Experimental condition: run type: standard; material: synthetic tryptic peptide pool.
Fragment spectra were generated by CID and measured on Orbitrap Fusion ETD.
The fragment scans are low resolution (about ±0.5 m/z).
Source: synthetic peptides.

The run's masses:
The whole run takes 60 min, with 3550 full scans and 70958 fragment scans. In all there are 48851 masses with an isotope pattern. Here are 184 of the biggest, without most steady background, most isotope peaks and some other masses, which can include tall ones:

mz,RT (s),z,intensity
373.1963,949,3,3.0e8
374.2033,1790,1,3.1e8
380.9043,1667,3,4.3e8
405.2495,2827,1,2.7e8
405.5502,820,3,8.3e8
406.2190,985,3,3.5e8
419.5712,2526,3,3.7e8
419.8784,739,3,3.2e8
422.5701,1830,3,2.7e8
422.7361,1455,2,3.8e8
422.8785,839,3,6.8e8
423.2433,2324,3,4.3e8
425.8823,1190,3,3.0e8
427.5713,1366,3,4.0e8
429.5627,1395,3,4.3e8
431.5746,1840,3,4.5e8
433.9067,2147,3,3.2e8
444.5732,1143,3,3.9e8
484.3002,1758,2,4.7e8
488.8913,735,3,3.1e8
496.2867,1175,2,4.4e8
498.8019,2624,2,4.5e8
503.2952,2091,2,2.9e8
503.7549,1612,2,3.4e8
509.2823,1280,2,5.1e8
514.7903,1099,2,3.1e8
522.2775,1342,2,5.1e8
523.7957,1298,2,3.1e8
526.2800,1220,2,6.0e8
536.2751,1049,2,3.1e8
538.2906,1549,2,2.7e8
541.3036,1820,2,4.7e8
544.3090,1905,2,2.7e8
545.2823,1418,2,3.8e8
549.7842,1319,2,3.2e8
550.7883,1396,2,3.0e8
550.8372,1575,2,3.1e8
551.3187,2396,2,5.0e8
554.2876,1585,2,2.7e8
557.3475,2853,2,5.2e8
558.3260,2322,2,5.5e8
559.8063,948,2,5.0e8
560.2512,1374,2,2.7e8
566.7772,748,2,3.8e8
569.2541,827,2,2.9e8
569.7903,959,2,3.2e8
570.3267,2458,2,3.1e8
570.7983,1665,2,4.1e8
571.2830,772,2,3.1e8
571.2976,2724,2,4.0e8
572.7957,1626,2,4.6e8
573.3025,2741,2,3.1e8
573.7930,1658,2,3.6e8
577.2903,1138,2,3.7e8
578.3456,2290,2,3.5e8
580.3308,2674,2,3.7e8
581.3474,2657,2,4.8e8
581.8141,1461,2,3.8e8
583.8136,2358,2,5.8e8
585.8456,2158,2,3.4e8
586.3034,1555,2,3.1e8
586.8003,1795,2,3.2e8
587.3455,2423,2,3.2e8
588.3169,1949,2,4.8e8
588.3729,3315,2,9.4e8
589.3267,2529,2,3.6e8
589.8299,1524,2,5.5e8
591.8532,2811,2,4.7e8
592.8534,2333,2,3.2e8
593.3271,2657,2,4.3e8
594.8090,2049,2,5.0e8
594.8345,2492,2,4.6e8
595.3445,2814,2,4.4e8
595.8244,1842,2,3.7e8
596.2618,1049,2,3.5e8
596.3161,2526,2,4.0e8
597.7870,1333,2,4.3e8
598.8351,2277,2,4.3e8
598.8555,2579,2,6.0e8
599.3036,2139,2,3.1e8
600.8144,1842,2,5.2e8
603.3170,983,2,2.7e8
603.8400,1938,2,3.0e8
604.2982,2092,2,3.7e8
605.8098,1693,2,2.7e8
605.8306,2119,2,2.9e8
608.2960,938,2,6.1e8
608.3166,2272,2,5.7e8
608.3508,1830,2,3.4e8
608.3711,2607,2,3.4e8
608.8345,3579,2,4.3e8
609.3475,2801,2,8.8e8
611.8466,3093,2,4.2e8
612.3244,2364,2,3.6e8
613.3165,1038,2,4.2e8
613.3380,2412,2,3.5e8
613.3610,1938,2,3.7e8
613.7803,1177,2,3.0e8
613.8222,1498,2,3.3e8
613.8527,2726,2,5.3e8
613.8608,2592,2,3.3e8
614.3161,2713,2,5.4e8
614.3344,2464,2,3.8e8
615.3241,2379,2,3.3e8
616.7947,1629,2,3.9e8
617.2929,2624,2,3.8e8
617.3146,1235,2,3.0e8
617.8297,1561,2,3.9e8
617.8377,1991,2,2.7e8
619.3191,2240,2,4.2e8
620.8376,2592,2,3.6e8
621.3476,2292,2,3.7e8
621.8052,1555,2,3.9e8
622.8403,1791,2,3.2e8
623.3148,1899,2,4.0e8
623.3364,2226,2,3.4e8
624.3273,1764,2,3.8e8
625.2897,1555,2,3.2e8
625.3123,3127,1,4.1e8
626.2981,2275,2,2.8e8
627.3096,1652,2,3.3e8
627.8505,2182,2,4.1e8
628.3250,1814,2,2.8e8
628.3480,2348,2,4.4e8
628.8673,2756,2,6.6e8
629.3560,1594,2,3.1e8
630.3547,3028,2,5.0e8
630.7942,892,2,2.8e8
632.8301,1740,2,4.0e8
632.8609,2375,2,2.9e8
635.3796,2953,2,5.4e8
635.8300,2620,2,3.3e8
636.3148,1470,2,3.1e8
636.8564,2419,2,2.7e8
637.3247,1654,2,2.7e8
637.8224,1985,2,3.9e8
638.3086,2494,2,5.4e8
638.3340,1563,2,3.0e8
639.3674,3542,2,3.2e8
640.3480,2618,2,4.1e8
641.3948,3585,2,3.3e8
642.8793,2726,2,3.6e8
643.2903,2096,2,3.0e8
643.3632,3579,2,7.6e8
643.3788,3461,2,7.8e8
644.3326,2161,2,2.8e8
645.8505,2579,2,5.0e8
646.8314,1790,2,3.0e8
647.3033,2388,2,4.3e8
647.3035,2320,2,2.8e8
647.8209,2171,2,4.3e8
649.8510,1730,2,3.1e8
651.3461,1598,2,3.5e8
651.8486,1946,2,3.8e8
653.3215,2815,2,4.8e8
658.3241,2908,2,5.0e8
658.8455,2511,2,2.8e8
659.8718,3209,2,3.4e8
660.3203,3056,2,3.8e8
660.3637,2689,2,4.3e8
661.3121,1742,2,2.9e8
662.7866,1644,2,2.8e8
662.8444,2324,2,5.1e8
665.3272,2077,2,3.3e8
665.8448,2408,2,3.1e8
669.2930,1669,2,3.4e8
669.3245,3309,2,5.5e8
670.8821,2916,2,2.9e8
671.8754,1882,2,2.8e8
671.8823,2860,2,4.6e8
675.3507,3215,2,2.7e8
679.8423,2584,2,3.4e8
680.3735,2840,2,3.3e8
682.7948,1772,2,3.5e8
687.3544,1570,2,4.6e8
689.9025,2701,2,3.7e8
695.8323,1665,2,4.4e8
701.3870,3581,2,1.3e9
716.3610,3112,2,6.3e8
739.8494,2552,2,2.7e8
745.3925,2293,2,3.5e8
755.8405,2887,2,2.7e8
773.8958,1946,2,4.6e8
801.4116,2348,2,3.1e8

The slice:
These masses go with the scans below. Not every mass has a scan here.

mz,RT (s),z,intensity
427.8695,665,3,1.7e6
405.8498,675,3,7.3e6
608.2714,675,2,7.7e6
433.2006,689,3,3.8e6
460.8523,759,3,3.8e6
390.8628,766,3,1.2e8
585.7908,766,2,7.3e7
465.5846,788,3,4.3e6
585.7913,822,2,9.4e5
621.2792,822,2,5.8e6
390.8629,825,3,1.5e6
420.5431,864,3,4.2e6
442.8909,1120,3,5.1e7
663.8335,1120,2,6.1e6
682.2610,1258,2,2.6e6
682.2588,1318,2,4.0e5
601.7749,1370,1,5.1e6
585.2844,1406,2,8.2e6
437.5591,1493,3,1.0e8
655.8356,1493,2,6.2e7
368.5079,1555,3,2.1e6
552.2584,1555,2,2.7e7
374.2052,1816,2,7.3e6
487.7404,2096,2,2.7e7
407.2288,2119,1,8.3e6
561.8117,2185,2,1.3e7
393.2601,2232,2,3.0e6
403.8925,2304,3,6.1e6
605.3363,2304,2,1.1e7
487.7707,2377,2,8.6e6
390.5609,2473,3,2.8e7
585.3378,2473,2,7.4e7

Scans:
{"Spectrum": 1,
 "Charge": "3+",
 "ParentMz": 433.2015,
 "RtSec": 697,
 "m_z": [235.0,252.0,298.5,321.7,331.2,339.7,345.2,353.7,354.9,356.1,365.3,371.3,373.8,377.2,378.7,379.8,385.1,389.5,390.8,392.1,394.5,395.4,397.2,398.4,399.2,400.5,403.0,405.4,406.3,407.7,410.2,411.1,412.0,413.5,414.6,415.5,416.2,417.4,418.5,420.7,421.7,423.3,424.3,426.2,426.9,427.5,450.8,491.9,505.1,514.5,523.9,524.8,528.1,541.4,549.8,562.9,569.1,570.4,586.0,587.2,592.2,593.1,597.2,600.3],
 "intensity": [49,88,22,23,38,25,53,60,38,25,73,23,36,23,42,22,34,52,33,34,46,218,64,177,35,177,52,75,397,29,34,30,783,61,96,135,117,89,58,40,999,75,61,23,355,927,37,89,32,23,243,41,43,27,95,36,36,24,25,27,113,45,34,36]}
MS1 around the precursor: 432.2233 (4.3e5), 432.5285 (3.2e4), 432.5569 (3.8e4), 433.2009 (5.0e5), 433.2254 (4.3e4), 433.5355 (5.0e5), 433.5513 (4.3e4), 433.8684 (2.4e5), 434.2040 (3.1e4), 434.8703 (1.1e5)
Peptide: NHM(+15.99)AVHSC(+57.02)VAR - 99%
Identified fragments: 427.5: precursor-H2O+++; 523.9: y9++; 395.4: y10+++; 592.2: y5 or y10++; 414.6: y7++; 252.0: b2

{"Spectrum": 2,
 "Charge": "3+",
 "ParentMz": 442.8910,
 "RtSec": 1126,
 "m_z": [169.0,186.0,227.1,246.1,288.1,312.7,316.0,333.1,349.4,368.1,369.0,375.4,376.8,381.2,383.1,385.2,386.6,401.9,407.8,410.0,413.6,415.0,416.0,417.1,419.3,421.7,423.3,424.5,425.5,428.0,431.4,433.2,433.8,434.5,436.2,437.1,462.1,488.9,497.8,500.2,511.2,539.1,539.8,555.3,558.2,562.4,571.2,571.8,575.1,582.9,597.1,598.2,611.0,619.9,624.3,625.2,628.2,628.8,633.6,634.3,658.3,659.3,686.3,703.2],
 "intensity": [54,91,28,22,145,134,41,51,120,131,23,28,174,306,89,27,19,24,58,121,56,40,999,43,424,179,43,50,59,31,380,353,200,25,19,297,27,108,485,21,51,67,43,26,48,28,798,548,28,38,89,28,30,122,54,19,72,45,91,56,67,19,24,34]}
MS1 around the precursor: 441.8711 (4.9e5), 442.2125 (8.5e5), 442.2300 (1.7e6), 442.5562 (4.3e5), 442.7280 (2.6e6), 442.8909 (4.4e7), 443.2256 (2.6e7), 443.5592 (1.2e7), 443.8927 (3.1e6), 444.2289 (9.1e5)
Peptide: ANM(+15.99)ELQLQHAR - 99%
Identified fragments: 571.2: y9++; 497.8: y8++; 419.3: y10+++; 433.2: y7++; 381.2: y9+++; 437.1: precursor-H2O+++; 376.8: y6++; 288.1: b5++; 312.7: y5++; 488.9: y8-H2O++; 186.0: b2; 383.1: y3; 624.3: y5; 511.2: y4; 333.1: b3; 703.2: b6; 575.1: b5; 462.1: b4; 246.1: y2; 625.2: y5 iso1

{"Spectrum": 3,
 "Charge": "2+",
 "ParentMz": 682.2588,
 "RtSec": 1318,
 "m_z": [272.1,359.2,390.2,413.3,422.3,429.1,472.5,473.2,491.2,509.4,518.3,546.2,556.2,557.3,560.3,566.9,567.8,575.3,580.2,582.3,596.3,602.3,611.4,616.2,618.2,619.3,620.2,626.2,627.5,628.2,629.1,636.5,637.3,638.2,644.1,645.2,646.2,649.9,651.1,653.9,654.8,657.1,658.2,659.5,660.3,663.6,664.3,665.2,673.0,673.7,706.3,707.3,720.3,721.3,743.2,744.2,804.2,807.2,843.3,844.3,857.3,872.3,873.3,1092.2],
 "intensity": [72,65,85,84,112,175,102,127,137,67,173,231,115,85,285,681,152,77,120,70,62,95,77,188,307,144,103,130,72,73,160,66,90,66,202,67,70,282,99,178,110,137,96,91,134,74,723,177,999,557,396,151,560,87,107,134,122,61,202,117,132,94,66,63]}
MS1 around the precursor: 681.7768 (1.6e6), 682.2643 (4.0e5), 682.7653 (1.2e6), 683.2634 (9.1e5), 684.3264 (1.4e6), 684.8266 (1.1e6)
Peptide: C(+39.99)EFSHC(+57.02)SNSPR - 75%; something else - 25%
Identified fragments: 673.0: precursor-H2O++; 720.3: y6; 560.3: y5; 546.2: y9++; 644.1: b5; 857.3: y7; 626.2: b5-H2O; 473.2: y4; 804.2: b6; 721.3: y6 iso1; 272.1: y2; 645.2: b5 iso1; 359.2: y3; 1092.2: b9

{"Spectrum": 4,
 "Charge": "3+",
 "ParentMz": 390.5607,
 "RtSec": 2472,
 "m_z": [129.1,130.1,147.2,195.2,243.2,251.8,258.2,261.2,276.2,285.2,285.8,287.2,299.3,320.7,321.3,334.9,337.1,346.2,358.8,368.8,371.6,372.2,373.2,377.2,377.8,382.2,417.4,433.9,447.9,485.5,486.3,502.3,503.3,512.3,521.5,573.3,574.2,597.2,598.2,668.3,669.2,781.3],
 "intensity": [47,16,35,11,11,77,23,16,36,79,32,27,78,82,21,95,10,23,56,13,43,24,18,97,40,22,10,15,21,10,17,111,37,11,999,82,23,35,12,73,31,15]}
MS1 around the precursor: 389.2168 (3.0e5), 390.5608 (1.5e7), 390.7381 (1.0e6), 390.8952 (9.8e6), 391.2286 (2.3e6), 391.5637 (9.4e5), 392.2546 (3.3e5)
Peptide: GAAHLFALLEK - 99%
Identified fragments: 521.5: y9++; 502.3: y4; 334.9: b7++; 573.3: y5; 299.3: b6++; 251.8: y4++; 668.3: b7; 503.3: y4 iso1; 276.2: y2; 147.2: y1; 597.2: b6; 669.2: b7 iso1; 287.2: y5++; 372.2: y3-NH3; 574.2: y5 iso1; 258.2: y2-H2O; 382.2: b8-H2O++; 447.9: b9++; 598.2: b6 iso1

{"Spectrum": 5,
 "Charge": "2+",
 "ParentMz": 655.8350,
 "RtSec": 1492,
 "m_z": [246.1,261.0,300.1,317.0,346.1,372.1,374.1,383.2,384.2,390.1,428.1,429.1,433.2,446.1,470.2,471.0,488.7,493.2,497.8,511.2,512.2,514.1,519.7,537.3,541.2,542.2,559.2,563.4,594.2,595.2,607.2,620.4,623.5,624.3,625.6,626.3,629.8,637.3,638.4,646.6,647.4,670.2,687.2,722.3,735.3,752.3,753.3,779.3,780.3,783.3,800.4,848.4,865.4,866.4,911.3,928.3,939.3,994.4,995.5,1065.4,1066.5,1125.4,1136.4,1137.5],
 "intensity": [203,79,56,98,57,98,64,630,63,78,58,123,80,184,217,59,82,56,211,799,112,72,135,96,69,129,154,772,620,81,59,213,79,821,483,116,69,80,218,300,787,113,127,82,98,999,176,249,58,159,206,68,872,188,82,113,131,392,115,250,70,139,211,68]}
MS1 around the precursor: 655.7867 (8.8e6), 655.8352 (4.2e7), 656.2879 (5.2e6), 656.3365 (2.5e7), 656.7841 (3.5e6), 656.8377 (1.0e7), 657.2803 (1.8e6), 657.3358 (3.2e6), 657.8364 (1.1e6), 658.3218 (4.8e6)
Compared with scan 2, the neutral mass is about 16.00 Da lighter. The peaks in common include scan 2's y2, y3, y4, y5, y7++ and y8++. Shifted by that mass, divided by the ion's charge: that scan's b3 to 317.0, b4 to 446.1, b5 to 559.2, b6 to 687.2, y9++ to 563.4.
Peptide: ANMELQLQHAR - 99%
Identified fragments: 752.3: y6; 865.4: y7; 624.3: y5; 511.2: y4; 563.4: y9++; 383.2: y3; 994.4: y8; 646.6: precursor-H2O++; 1065.4: b9; 620.4: y10++; 497.8: y8++; 1136.4: b10; 800.4: b7; 246.1: y2; 866.4: y7 iso1; 446.1: b4; 753.3: y6 iso1; 783.3: b7-NH3; 559.2: b5; 1125.4: y9; 542.2: b5-NH3; 687.2: b6; 429.1: b4-NH3; 995.5: y8 iso1; 670.2: b6-NH3; 928.3: b8; 512.2: y4 iso1; 317.0: b3; 735.3: y6-NH3; 911.3: b8-NH3; 433.2: y7++; 1066.5: b9 iso1; 541.2: b5-H2O; 848.4: y7-NH3; 1137.5: b10 iso1; 384.2: y3 iso1; 607.2: y5-NH3; 428.1: b4-H2O; 300.1: b3-NH3; 493.2: y4-H2O

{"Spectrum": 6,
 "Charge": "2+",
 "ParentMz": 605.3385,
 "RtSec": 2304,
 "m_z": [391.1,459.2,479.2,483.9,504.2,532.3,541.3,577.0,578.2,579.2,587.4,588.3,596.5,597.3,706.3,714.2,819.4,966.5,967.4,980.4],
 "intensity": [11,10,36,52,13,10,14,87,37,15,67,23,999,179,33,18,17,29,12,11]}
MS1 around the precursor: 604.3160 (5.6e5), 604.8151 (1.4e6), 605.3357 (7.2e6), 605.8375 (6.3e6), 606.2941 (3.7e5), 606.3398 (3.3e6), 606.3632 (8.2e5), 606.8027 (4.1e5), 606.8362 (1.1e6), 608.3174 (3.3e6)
Peptide: QDFLKVFQGK - 90%
Identified fragments: 596.5: precursor-H2O++; 483.9: y8++; 479.2: y4; 706.3: y6; 966.5: y8; 504.2: b4; 967.4: y8 iso1

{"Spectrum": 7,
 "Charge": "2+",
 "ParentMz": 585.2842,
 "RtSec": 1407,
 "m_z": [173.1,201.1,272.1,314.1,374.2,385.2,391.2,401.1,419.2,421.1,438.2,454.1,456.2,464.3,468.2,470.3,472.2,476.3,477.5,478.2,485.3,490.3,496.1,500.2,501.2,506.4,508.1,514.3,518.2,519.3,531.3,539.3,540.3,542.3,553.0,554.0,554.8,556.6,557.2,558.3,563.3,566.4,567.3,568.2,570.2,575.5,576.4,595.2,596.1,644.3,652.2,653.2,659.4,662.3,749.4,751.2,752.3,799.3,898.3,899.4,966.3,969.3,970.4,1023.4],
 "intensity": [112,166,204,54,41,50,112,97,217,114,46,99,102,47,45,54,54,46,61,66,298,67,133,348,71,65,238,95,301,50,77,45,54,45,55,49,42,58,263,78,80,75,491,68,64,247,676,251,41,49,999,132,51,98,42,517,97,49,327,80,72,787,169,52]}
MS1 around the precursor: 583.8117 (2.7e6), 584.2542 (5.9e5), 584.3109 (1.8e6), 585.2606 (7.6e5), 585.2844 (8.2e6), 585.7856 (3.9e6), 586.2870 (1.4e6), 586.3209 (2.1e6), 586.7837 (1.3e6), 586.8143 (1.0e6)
Peptide: TVAFVGSSGC(+57.02)GK - 99%
Identified fragments: 652.2: y7; 969.3: y10; 576.4: precursor-H2O++; 751.2: y8; 500.2: b5-H2O; 898.3: y9; 518.2: b5; 485.3: y10++; 557.2: b6-H2O; 595.2: y6; 508.1: y5; 419.2: b4; 272.1: b3; 970.4: y10 iso1; 201.1: b2; 653.2: y7 iso1; 421.1: y4; 173.1: a2; 391.2: a4; 662.3: b7; 401.1: b4-H2O; 752.3: y8 iso1; 899.4: y9 iso1; 558.3: b6-H2O iso1; 966.3: b10; 490.3: a5; 1023.4: b11; 519.3: b5 iso1; 644.3: b7-H2O; 749.4: b8; 596.1: y6 iso1

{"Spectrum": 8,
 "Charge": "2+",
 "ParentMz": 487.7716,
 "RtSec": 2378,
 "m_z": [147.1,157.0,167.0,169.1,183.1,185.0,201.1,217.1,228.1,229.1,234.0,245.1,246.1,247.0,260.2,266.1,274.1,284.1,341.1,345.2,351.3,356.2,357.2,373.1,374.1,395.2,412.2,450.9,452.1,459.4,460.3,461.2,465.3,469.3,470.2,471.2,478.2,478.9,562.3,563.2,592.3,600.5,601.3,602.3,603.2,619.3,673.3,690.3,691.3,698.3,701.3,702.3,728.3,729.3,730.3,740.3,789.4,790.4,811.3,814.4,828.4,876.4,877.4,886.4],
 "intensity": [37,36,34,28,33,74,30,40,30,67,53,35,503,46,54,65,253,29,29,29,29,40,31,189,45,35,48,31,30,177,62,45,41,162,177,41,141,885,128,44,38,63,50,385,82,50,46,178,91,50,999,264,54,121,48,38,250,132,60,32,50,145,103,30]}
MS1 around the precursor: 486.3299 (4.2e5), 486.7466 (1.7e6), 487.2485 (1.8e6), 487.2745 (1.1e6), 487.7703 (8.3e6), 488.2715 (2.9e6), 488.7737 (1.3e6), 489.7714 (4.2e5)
Peptide: C(+57.02)LVDNLLK - 99%
Identified fragments: 701.3: y6; 478.9: precursor-H2O++; 246.1: a2; 602.3: y5; 702.3: y6 iso1; 274.1: b2; 373.1: b3 or y3; 470.2: y4-NH3 or b4-H2O; 603.2: y5 iso1; 811.3: b7-NH3; 260.2: y2; 698.3: b6-NH3; 828.4: b7; 147.1: y1; 814.4: y7; 345.2: a3

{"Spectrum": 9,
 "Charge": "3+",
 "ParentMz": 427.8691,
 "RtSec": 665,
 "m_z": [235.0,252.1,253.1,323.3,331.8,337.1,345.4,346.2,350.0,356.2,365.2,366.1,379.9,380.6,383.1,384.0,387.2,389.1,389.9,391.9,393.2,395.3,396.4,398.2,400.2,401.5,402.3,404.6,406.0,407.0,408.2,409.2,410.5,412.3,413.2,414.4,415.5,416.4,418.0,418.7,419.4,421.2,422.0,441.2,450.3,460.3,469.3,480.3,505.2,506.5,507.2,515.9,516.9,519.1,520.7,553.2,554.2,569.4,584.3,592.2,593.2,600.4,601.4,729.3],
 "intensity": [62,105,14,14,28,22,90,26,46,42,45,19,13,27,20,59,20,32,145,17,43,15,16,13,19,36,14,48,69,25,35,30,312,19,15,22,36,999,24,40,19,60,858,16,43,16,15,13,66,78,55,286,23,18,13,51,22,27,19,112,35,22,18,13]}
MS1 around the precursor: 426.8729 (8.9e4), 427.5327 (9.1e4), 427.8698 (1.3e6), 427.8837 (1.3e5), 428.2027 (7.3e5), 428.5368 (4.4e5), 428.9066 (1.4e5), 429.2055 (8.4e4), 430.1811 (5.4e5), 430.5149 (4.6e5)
Compared with scan 1, the neutral mass is about 16.00 Da lighter. Recurring here: that scan's b2. Shifted by that mass, divided by the ion's charge: that scan's y9++ to 515.9, y10+++ to 389.9.
Peptide: NHMAVHSC(+57.02)VAR - 99%
Identified fragments: 422.0: precursor-H2O+++; 515.9: y9++; 389.9: y10+++; 592.2: y5; 252.1: b2; 505.2: y4; 235.0: b2-NH3; 553.2: b5; 450.3: y8++; 593.2: y5 iso1; 389.1: b7++

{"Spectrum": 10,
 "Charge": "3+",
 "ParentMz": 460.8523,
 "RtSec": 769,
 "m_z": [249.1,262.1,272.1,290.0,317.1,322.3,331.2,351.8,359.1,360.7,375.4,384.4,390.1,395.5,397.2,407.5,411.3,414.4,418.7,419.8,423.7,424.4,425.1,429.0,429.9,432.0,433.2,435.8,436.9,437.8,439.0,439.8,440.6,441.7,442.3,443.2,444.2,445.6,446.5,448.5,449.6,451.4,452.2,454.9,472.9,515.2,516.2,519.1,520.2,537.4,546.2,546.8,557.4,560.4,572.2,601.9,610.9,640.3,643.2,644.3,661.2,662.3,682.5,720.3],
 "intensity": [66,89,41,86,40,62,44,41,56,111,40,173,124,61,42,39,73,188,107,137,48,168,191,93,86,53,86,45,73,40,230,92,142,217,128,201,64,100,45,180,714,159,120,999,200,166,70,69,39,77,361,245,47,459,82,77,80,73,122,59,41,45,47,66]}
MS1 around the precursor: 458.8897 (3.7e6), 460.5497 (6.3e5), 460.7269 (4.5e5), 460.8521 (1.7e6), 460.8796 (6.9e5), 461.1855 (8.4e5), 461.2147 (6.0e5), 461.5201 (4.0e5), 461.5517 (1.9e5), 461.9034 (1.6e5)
Peptide: C(+57.02)EFSHC(+57.02)SNSPR - 99%
Identified fragments: 560.4: y5; 546.2: y9++; 472.9: y8++; 360.7: y6++; 262.1: a2; 290.0: b2; 610.9: y10++; 720.3: y6; 661.2: b5

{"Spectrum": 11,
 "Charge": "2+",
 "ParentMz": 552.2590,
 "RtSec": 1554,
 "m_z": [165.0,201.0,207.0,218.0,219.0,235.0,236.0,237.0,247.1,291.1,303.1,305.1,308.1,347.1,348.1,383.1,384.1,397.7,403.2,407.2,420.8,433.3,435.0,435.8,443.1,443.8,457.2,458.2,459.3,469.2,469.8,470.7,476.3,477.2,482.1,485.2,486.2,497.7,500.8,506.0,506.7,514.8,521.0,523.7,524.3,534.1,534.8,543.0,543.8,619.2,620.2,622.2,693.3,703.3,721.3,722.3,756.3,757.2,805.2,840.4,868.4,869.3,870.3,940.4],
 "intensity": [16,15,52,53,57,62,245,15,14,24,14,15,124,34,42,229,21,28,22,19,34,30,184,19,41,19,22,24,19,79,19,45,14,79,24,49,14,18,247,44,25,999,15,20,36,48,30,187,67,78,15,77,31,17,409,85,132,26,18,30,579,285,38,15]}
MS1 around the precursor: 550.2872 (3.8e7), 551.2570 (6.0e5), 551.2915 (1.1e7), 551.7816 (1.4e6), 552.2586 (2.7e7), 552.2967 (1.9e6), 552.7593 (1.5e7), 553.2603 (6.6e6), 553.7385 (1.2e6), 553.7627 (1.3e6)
Peptide: YALHHVFC(+57.02)G - 99%
Identified fragments: 514.8: b8++; 868.4: b7; 721.3: b6; 869.3: y7; 236.0: y2; 383.1: y3; 543.0: precursor-H2O++; 435.0: y7++ or b7++; 756.3: y6; 722.3: b6 iso1; 619.2: y5; 622.2: b5; 235.0: b2; 219.0: y2-NH3; 207.0: a2; 485.2: b4; 470.7: y8++; 348.1: b3; 870.3: y7 iso1; 693.3: a6; 840.4: a7; 757.2: y6 iso1; 482.1: y4; 384.1: y3 iso1; 620.2: y5 iso1; 486.2: b4 iso1

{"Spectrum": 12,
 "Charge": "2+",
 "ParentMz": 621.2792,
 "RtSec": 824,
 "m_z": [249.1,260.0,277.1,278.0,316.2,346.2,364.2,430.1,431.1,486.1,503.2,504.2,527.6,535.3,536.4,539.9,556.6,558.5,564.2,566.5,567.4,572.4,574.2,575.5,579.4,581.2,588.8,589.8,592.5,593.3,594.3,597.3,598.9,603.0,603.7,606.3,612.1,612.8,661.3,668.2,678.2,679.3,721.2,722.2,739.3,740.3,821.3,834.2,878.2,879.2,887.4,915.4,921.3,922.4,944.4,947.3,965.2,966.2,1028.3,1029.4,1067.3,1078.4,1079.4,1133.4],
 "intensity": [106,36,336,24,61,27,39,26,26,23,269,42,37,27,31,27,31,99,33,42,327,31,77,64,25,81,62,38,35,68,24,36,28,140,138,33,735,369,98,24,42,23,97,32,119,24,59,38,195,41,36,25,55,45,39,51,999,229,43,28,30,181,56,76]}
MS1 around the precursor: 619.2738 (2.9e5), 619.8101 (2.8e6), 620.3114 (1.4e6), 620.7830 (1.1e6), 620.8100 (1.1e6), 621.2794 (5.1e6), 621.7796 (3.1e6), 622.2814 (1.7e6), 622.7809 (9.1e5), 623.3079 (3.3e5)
Peptide: (+26.02)-HLSGC(+57.02)SAPAC(+57.02)R - 80%; something else - 20%
Identified fragments: 965.2: y9; 612.1: precursor-H2O++; 277.1: b2; 503.2: y4; 966.2: y9 iso1; 878.2: y8; 1078.4: y10; 739.3: b7; 249.1: a2; 661.3: y6; 721.2: b7-H2O; 581.2: b5; 574.2: y5; 821.3: y7; 1079.4: y10 iso1; 947.3: y9-H2O; 504.2: y4 iso1; 879.2: y8 iso1; 364.2: b3; 722.2: b7-H2O iso1; 1067.3: b10; 346.2: b3-H2O; 740.3: b7 iso1; 668.2: b6; 486.1: y4-NH3

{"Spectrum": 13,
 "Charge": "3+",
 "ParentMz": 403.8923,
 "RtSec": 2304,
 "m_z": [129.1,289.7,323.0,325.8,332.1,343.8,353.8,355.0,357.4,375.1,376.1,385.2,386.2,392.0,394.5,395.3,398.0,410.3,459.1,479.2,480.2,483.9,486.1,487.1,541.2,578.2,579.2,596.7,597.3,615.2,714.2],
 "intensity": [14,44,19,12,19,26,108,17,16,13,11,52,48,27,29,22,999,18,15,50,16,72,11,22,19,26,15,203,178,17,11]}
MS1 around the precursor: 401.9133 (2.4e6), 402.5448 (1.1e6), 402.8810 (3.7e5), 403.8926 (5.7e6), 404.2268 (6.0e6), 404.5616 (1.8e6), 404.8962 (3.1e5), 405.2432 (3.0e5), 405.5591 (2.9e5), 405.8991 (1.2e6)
Peptide: QDFLKVFQGK - 99%
Identified fragments: 398.0: precursor-H2O+++; 353.8: y6++; 483.9: y8++; 479.2: y4; 289.7: y5++; 578.2: y5; 487.1: b4-NH3; 480.2: y4 iso1

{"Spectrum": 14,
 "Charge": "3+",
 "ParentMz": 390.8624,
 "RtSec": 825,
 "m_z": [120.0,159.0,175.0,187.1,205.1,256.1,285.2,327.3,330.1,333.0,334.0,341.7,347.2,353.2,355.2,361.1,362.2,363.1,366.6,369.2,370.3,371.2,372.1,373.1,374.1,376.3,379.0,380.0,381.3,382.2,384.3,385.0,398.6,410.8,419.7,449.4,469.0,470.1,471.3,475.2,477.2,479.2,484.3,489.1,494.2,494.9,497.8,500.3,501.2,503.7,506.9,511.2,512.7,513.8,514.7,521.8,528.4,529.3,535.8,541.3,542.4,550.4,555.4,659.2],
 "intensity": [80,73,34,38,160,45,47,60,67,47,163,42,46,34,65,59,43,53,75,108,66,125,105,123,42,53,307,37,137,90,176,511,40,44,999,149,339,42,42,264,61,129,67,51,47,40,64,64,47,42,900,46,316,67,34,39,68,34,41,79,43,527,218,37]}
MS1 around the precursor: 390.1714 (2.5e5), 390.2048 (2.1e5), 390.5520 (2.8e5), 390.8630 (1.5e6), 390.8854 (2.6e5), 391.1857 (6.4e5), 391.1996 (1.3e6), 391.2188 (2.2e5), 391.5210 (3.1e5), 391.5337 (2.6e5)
Peptide: ASDTHGLSPSAK - 99%
Identified fragments: 506.9: y10++; 550.4: y11++; 512.7: b11++; 384.3: y4-H2O; 449.4: y9++; 159.0: b2

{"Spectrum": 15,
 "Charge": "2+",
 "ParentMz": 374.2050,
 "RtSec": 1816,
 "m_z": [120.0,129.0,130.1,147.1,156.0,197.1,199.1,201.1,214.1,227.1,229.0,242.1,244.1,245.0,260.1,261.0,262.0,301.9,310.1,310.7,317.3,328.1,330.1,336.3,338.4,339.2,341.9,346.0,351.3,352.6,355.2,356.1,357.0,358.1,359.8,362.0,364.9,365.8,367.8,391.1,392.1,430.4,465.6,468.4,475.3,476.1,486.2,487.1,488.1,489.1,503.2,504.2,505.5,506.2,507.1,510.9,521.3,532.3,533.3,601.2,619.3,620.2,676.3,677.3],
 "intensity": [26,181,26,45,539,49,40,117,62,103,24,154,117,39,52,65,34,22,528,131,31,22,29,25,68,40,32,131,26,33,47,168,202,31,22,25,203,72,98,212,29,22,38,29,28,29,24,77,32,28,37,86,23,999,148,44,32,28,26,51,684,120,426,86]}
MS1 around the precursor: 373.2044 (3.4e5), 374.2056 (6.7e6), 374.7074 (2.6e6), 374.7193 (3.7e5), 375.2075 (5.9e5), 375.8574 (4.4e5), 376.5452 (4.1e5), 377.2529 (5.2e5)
Peptide: KDFLPAG - 95%
Identified fragments: 619.3: y6; 391.1: b3; 357.0: y4; 129.0: y2-H2O; 620.2: y6 iso1; 244.1: y3 or b2; 227.1: b2-NH3; 504.2: y5 or b4; 147.1: y2; 358.1: y4 iso1; 392.1: b3 iso1; 120.0: imm(F)

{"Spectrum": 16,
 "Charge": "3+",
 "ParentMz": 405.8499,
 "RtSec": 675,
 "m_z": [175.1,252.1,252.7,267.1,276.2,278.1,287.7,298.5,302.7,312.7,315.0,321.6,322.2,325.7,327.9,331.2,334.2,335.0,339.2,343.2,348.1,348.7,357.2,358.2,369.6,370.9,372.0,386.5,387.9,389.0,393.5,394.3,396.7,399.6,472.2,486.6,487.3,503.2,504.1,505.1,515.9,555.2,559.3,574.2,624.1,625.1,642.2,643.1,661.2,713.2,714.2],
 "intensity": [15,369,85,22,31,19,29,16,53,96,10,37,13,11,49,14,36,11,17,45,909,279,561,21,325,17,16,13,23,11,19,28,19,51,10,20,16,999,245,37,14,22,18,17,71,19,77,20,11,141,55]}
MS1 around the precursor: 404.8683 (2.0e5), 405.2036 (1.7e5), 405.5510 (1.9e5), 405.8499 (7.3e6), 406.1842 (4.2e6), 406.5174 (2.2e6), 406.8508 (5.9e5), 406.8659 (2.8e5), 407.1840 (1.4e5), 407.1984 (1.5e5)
Peptide: HLSGC(+57.02)SAPAC(+57.02)R - 99%
Identified fragments: 503.2: y4; 348.1: b7-H2O++; 357.2: b7++; 252.1: y4++; 504.1: y4 iso1; 713.2: b7; 312.7: b6-H2O++; 642.2: b6; 714.2: b7 iso1; 321.6: b6++; 287.7: y5++; 555.2: b5; 643.1: b6 iso1

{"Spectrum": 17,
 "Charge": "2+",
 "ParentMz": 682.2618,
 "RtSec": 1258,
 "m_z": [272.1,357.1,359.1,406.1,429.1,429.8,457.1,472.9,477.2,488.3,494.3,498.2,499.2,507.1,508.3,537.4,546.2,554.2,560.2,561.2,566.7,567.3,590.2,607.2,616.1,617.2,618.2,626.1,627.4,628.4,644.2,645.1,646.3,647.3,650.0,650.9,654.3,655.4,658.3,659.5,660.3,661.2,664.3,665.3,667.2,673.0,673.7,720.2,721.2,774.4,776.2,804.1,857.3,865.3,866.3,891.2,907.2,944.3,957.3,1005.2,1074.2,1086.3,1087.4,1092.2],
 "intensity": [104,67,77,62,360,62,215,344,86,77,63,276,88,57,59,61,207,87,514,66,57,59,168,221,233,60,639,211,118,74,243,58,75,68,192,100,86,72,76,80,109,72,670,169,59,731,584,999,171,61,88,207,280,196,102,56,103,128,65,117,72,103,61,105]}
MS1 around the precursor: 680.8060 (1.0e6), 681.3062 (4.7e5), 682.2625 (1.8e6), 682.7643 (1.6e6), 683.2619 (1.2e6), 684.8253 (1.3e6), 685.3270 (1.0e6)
Compared with scan 10, this peptide measures about 17.03 Da lighter. Shared peaks include that scan's y5, y6, y8++ and y9++. Shifted by that mass: scan 10's b5 to 644.2.
Peptide: C(+39.99)EFSHC(+57.02)SNSPR - 75%; something else - 25%
Identified fragments: 720.2: y6; 673.0: precursor-H2O++; 560.2: y5; 429.1: y7++; 472.9: y8++; 857.3: y7; 644.2: b5; 616.1: a5; 626.1: b5-H2O; 546.2: y9++; 804.1: b6; 721.2: y6 iso1; 944.3: y8; 1005.2: b8; 1092.2: b9; 272.1: y2; 776.2: a6; 359.1: y3; 1074.2: b9-H2O; 561.2: y5 iso1; 645.1: b5 iso1; 507.1: b4; 891.2: b7

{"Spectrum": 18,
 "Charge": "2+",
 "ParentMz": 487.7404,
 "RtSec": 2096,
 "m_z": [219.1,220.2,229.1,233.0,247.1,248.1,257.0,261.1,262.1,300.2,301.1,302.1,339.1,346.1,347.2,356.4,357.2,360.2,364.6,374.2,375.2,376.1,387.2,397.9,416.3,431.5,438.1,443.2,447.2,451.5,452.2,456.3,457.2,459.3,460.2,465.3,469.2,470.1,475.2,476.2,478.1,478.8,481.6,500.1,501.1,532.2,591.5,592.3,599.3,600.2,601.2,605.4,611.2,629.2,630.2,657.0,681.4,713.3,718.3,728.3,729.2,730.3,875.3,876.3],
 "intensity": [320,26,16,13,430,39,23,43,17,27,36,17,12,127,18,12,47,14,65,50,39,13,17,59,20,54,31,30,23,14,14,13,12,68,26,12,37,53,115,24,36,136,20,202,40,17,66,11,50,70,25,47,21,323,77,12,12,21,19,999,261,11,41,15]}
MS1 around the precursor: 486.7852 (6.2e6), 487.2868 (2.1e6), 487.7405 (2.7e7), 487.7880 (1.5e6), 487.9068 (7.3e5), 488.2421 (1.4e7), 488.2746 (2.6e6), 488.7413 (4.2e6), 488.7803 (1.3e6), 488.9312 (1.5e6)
Peptide: VFVEGWTH - 99%
Identified fragments: 728.3: y6; 247.1: b2; 629.2: y5; 219.1: a2; 729.2: y6 iso1; 500.1: y4; 478.8: precursor-H2O++; 346.1: b3; 475.2: b4; 630.2: y5 iso1; 364.6: y6++; 875.3: y7; 501.1: y4 iso1; 438.1: y7++; 443.2: y3; 476.2: b4 iso1; 447.2: a4; 257.0: y2; 611.2: y5-H2O; 876.3: y7 iso1

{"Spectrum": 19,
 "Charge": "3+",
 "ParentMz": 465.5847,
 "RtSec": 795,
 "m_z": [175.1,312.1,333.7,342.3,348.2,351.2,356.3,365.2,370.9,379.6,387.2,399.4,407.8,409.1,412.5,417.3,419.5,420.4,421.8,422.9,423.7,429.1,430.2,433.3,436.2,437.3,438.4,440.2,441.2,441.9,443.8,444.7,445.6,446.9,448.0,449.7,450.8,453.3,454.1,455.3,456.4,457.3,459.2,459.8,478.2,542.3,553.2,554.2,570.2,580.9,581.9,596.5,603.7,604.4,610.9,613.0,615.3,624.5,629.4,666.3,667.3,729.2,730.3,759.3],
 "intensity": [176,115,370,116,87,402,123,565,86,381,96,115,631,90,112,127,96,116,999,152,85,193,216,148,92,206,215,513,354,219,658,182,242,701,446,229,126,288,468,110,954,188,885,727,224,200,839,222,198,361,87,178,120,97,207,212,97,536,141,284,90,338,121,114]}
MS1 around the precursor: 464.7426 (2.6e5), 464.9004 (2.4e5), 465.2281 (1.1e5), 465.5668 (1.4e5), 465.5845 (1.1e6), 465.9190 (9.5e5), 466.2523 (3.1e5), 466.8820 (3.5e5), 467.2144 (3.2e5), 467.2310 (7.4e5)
Peptide: FSNRSHLLQHR - 99%
Identified fragments: 421.8: b7++; 553.2: y4; 459.8: precursor-H2O+++; 407.8: b10+++; 365.2: b6++; 624.5: y10++; 440.2: y3; 333.7: y5++; 580.9: y9++; 729.2: b6; 666.3: y5; 445.6: y7++; 478.2: b8++; 554.2: y4 iso1; 610.9: b10++; 542.3: b9++; 175.1: y1; 730.3: b6 iso1; 312.1: y2; 667.3: y5 iso1

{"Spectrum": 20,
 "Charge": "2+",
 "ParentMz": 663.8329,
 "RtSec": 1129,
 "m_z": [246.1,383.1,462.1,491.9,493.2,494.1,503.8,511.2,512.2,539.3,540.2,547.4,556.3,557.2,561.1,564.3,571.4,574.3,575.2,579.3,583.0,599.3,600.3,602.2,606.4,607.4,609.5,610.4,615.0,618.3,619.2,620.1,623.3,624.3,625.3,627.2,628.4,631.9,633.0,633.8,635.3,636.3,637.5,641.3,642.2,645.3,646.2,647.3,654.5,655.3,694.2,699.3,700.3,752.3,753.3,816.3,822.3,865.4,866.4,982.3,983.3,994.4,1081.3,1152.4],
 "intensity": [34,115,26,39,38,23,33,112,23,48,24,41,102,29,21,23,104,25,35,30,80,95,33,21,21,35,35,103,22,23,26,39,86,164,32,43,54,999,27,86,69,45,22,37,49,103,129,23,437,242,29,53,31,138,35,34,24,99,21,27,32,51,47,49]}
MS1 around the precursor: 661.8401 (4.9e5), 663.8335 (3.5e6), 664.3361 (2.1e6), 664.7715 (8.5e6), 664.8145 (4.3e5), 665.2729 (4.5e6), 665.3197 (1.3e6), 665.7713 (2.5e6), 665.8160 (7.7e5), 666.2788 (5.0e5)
The same neutral mass as scan 2, at another charge and at about the same time. Shared peaks include that scan's b4, b5, y2, y3, y4, y5 and y9++.
Peptide: ANM(+15.99)ELQLQHAR - 99%
Identified fragments: 654.5: precursor-H2O++; 624.3: y5; 752.3: y6; 383.1: y3; 511.2: y4; 571.4: y9++; 865.4: y7; 994.4: y8; 1152.4: b10; 1081.3: b9; 493.2: y4-H2O; 753.3: y6 iso1; 575.2: b5; 816.3: b7; 246.1: y2; 625.3: y5 iso1; 462.1: b4; 512.2: y4 iso1; 866.4: y7 iso1

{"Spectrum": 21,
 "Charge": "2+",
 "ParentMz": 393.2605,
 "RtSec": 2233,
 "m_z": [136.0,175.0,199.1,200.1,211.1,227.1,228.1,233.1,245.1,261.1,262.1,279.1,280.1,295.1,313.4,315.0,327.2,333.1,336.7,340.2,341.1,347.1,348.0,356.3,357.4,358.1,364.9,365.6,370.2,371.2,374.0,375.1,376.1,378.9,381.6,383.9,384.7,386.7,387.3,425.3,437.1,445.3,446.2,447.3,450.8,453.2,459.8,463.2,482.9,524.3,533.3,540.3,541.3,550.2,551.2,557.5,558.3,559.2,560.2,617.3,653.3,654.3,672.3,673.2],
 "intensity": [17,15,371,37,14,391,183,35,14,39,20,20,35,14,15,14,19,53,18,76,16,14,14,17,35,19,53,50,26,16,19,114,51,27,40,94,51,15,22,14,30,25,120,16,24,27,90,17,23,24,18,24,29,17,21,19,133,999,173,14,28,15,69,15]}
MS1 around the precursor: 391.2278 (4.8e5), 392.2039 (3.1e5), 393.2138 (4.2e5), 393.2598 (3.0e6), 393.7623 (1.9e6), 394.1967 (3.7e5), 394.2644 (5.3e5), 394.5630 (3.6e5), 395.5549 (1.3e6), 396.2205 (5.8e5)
Peptide: LLLLADK - 95%
Identified fragments: 559.2: y5; 227.1: b2; 199.1: a2; 560.2: y5 iso1; 446.2: y4; 383.9: precursor-H2O++; 340.2: b3; 672.3: y6; 333.1: y3; 280.1: y5++; 541.3: y5-H2O; 453.2: b4; 524.3: b5; 447.3: y4 iso1; 673.2: y6 iso1

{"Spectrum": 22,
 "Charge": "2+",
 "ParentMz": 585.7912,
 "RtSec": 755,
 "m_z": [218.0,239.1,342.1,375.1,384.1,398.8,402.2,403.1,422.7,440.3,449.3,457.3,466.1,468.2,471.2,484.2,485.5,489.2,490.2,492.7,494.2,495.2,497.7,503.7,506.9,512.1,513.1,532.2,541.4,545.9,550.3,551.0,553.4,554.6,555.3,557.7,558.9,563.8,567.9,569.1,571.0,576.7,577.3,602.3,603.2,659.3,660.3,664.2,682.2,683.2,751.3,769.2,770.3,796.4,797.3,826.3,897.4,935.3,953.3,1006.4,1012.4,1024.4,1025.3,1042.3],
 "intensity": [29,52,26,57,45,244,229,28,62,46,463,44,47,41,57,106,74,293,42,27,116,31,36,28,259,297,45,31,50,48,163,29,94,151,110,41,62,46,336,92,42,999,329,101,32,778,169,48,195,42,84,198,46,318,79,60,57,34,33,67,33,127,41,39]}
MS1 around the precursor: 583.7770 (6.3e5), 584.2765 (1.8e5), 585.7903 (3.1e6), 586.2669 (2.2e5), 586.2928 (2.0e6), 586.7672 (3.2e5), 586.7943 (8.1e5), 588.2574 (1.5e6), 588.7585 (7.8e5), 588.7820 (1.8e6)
Same neutral mass as scan 14, at another charge. The peaks in common include scan 14's y9++, y10++ and y11++.
Peptide: ASDTHGLSPSAK - 99%
Identified fragments: 576.7: precursor-H2O++; 659.3: y7; 449.3: y9++; 796.4: y8; 512.1: b5; 489.2: y5; 506.9: y10++; 398.8: y8++; 402.2: y4; 769.2: b8; 682.2: b7; 660.3: y7 iso1; 550.3: y11++; 1024.4: b11; 494.2: b5-H2O; 484.2: a5; 602.3: y6; 751.3: b8-H2O; 797.3: y8 iso1; 1006.4: b11-H2O; 375.1: b4; 897.4: y9; 471.2: y5-H2O; 664.2: b7-H2O; 770.3: b8 iso1; 384.1: y4-H2O; 513.1: b5 iso1; 683.2: b7 iso1; 490.2: y5 iso1; 1025.3: b11 iso1; 935.3: b10-H2O; 1012.4: y10; 953.3: b10; 603.2: y6 iso1; 495.2: b5-H2O iso1; 218.0: y2; 403.1: y4 iso1

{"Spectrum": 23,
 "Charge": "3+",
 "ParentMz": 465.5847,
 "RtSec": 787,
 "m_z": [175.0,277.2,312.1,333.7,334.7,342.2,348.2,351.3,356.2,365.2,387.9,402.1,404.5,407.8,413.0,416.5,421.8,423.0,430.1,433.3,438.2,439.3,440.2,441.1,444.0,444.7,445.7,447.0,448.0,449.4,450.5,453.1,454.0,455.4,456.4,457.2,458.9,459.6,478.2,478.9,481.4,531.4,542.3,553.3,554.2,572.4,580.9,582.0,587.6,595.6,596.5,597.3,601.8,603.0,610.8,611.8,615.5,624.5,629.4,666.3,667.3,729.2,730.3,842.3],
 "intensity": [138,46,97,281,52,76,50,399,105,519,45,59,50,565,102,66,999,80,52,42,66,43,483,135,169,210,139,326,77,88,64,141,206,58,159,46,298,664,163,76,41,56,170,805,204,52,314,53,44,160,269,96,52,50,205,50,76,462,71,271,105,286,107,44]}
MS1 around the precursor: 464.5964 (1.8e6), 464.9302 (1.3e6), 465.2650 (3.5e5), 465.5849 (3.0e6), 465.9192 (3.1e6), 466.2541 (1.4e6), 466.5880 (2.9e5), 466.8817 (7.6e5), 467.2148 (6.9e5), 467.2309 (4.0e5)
Same precursor as scan 19 and at about the same time. Shared peaks include that scan's y1, y2, y3, y4, y5, y5++, y9++ and y10++.
Peptide: FSNRSHLLQHR - 99%
Identified fragments: 421.8: b7++; 553.3: y4; 459.6: precursor-H2O+++; 407.8: b10+++; 365.2: b6++; 440.2: y3; 624.5: y10++; 580.9: y9++; 729.2: b6; 333.7: y5++; 666.3: y5; 610.8: b10++; 554.2: y4 iso1; 542.3: b9++; 478.2: b8++; 175.0: y1; 441.1: y3 iso1; 730.3: b6 iso1; 667.3: y5 iso1; 312.1: y2; 842.3: b7

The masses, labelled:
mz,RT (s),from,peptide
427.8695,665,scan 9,NHMAVHSC(+57.02)VAR
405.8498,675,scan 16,HLSGC(+57.02)SAPAC(+57.02)R
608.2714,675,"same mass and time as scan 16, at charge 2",HLSGC(+57.02)SAPAC(+57.02)R
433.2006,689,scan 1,NHM(+15.99)AVHSC(+57.02)VAR
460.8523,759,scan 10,C(+57.02)EFSHC(+57.02)SNSPR
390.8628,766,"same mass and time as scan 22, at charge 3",ASDTHGLSPSAK
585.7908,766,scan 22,ASDTHGLSPSAK
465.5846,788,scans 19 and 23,FSNRSHLLQHR
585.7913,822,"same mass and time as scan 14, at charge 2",ASDTHGLSPSAK
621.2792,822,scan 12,(+26.02)-HLSGC(+57.02)SAPAC(+57.02)R (uncertain)
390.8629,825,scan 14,ASDTHGLSPSAK
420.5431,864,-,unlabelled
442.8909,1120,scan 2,ANM(+15.99)ELQLQHAR
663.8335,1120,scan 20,ANM(+15.99)ELQLQHAR
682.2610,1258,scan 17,C(+39.99)EFSHC(+57.02)SNSPR (uncertain)
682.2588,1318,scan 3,C(+39.99)EFSHC(+57.02)SNSPR (uncertain)
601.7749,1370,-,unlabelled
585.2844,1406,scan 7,TVAFVGSSGC(+57.02)GK
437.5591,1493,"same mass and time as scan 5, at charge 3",ANMELQLQHAR
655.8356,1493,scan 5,ANMELQLQHAR
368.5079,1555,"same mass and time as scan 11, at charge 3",YALHHVFC(+57.02)G
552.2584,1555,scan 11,YALHHVFC(+57.02)G
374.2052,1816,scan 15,KDFLPAG
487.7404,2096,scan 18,VFVEGWTH
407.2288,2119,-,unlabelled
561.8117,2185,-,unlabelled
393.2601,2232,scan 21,LLLLADK
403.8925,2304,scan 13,QDFLKVFQGK
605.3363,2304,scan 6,QDFLKVFQGK
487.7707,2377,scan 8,C(+57.02)LVDNLLK
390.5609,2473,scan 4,GAAHLFALLEK
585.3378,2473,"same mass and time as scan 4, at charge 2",GAAHLFALLEK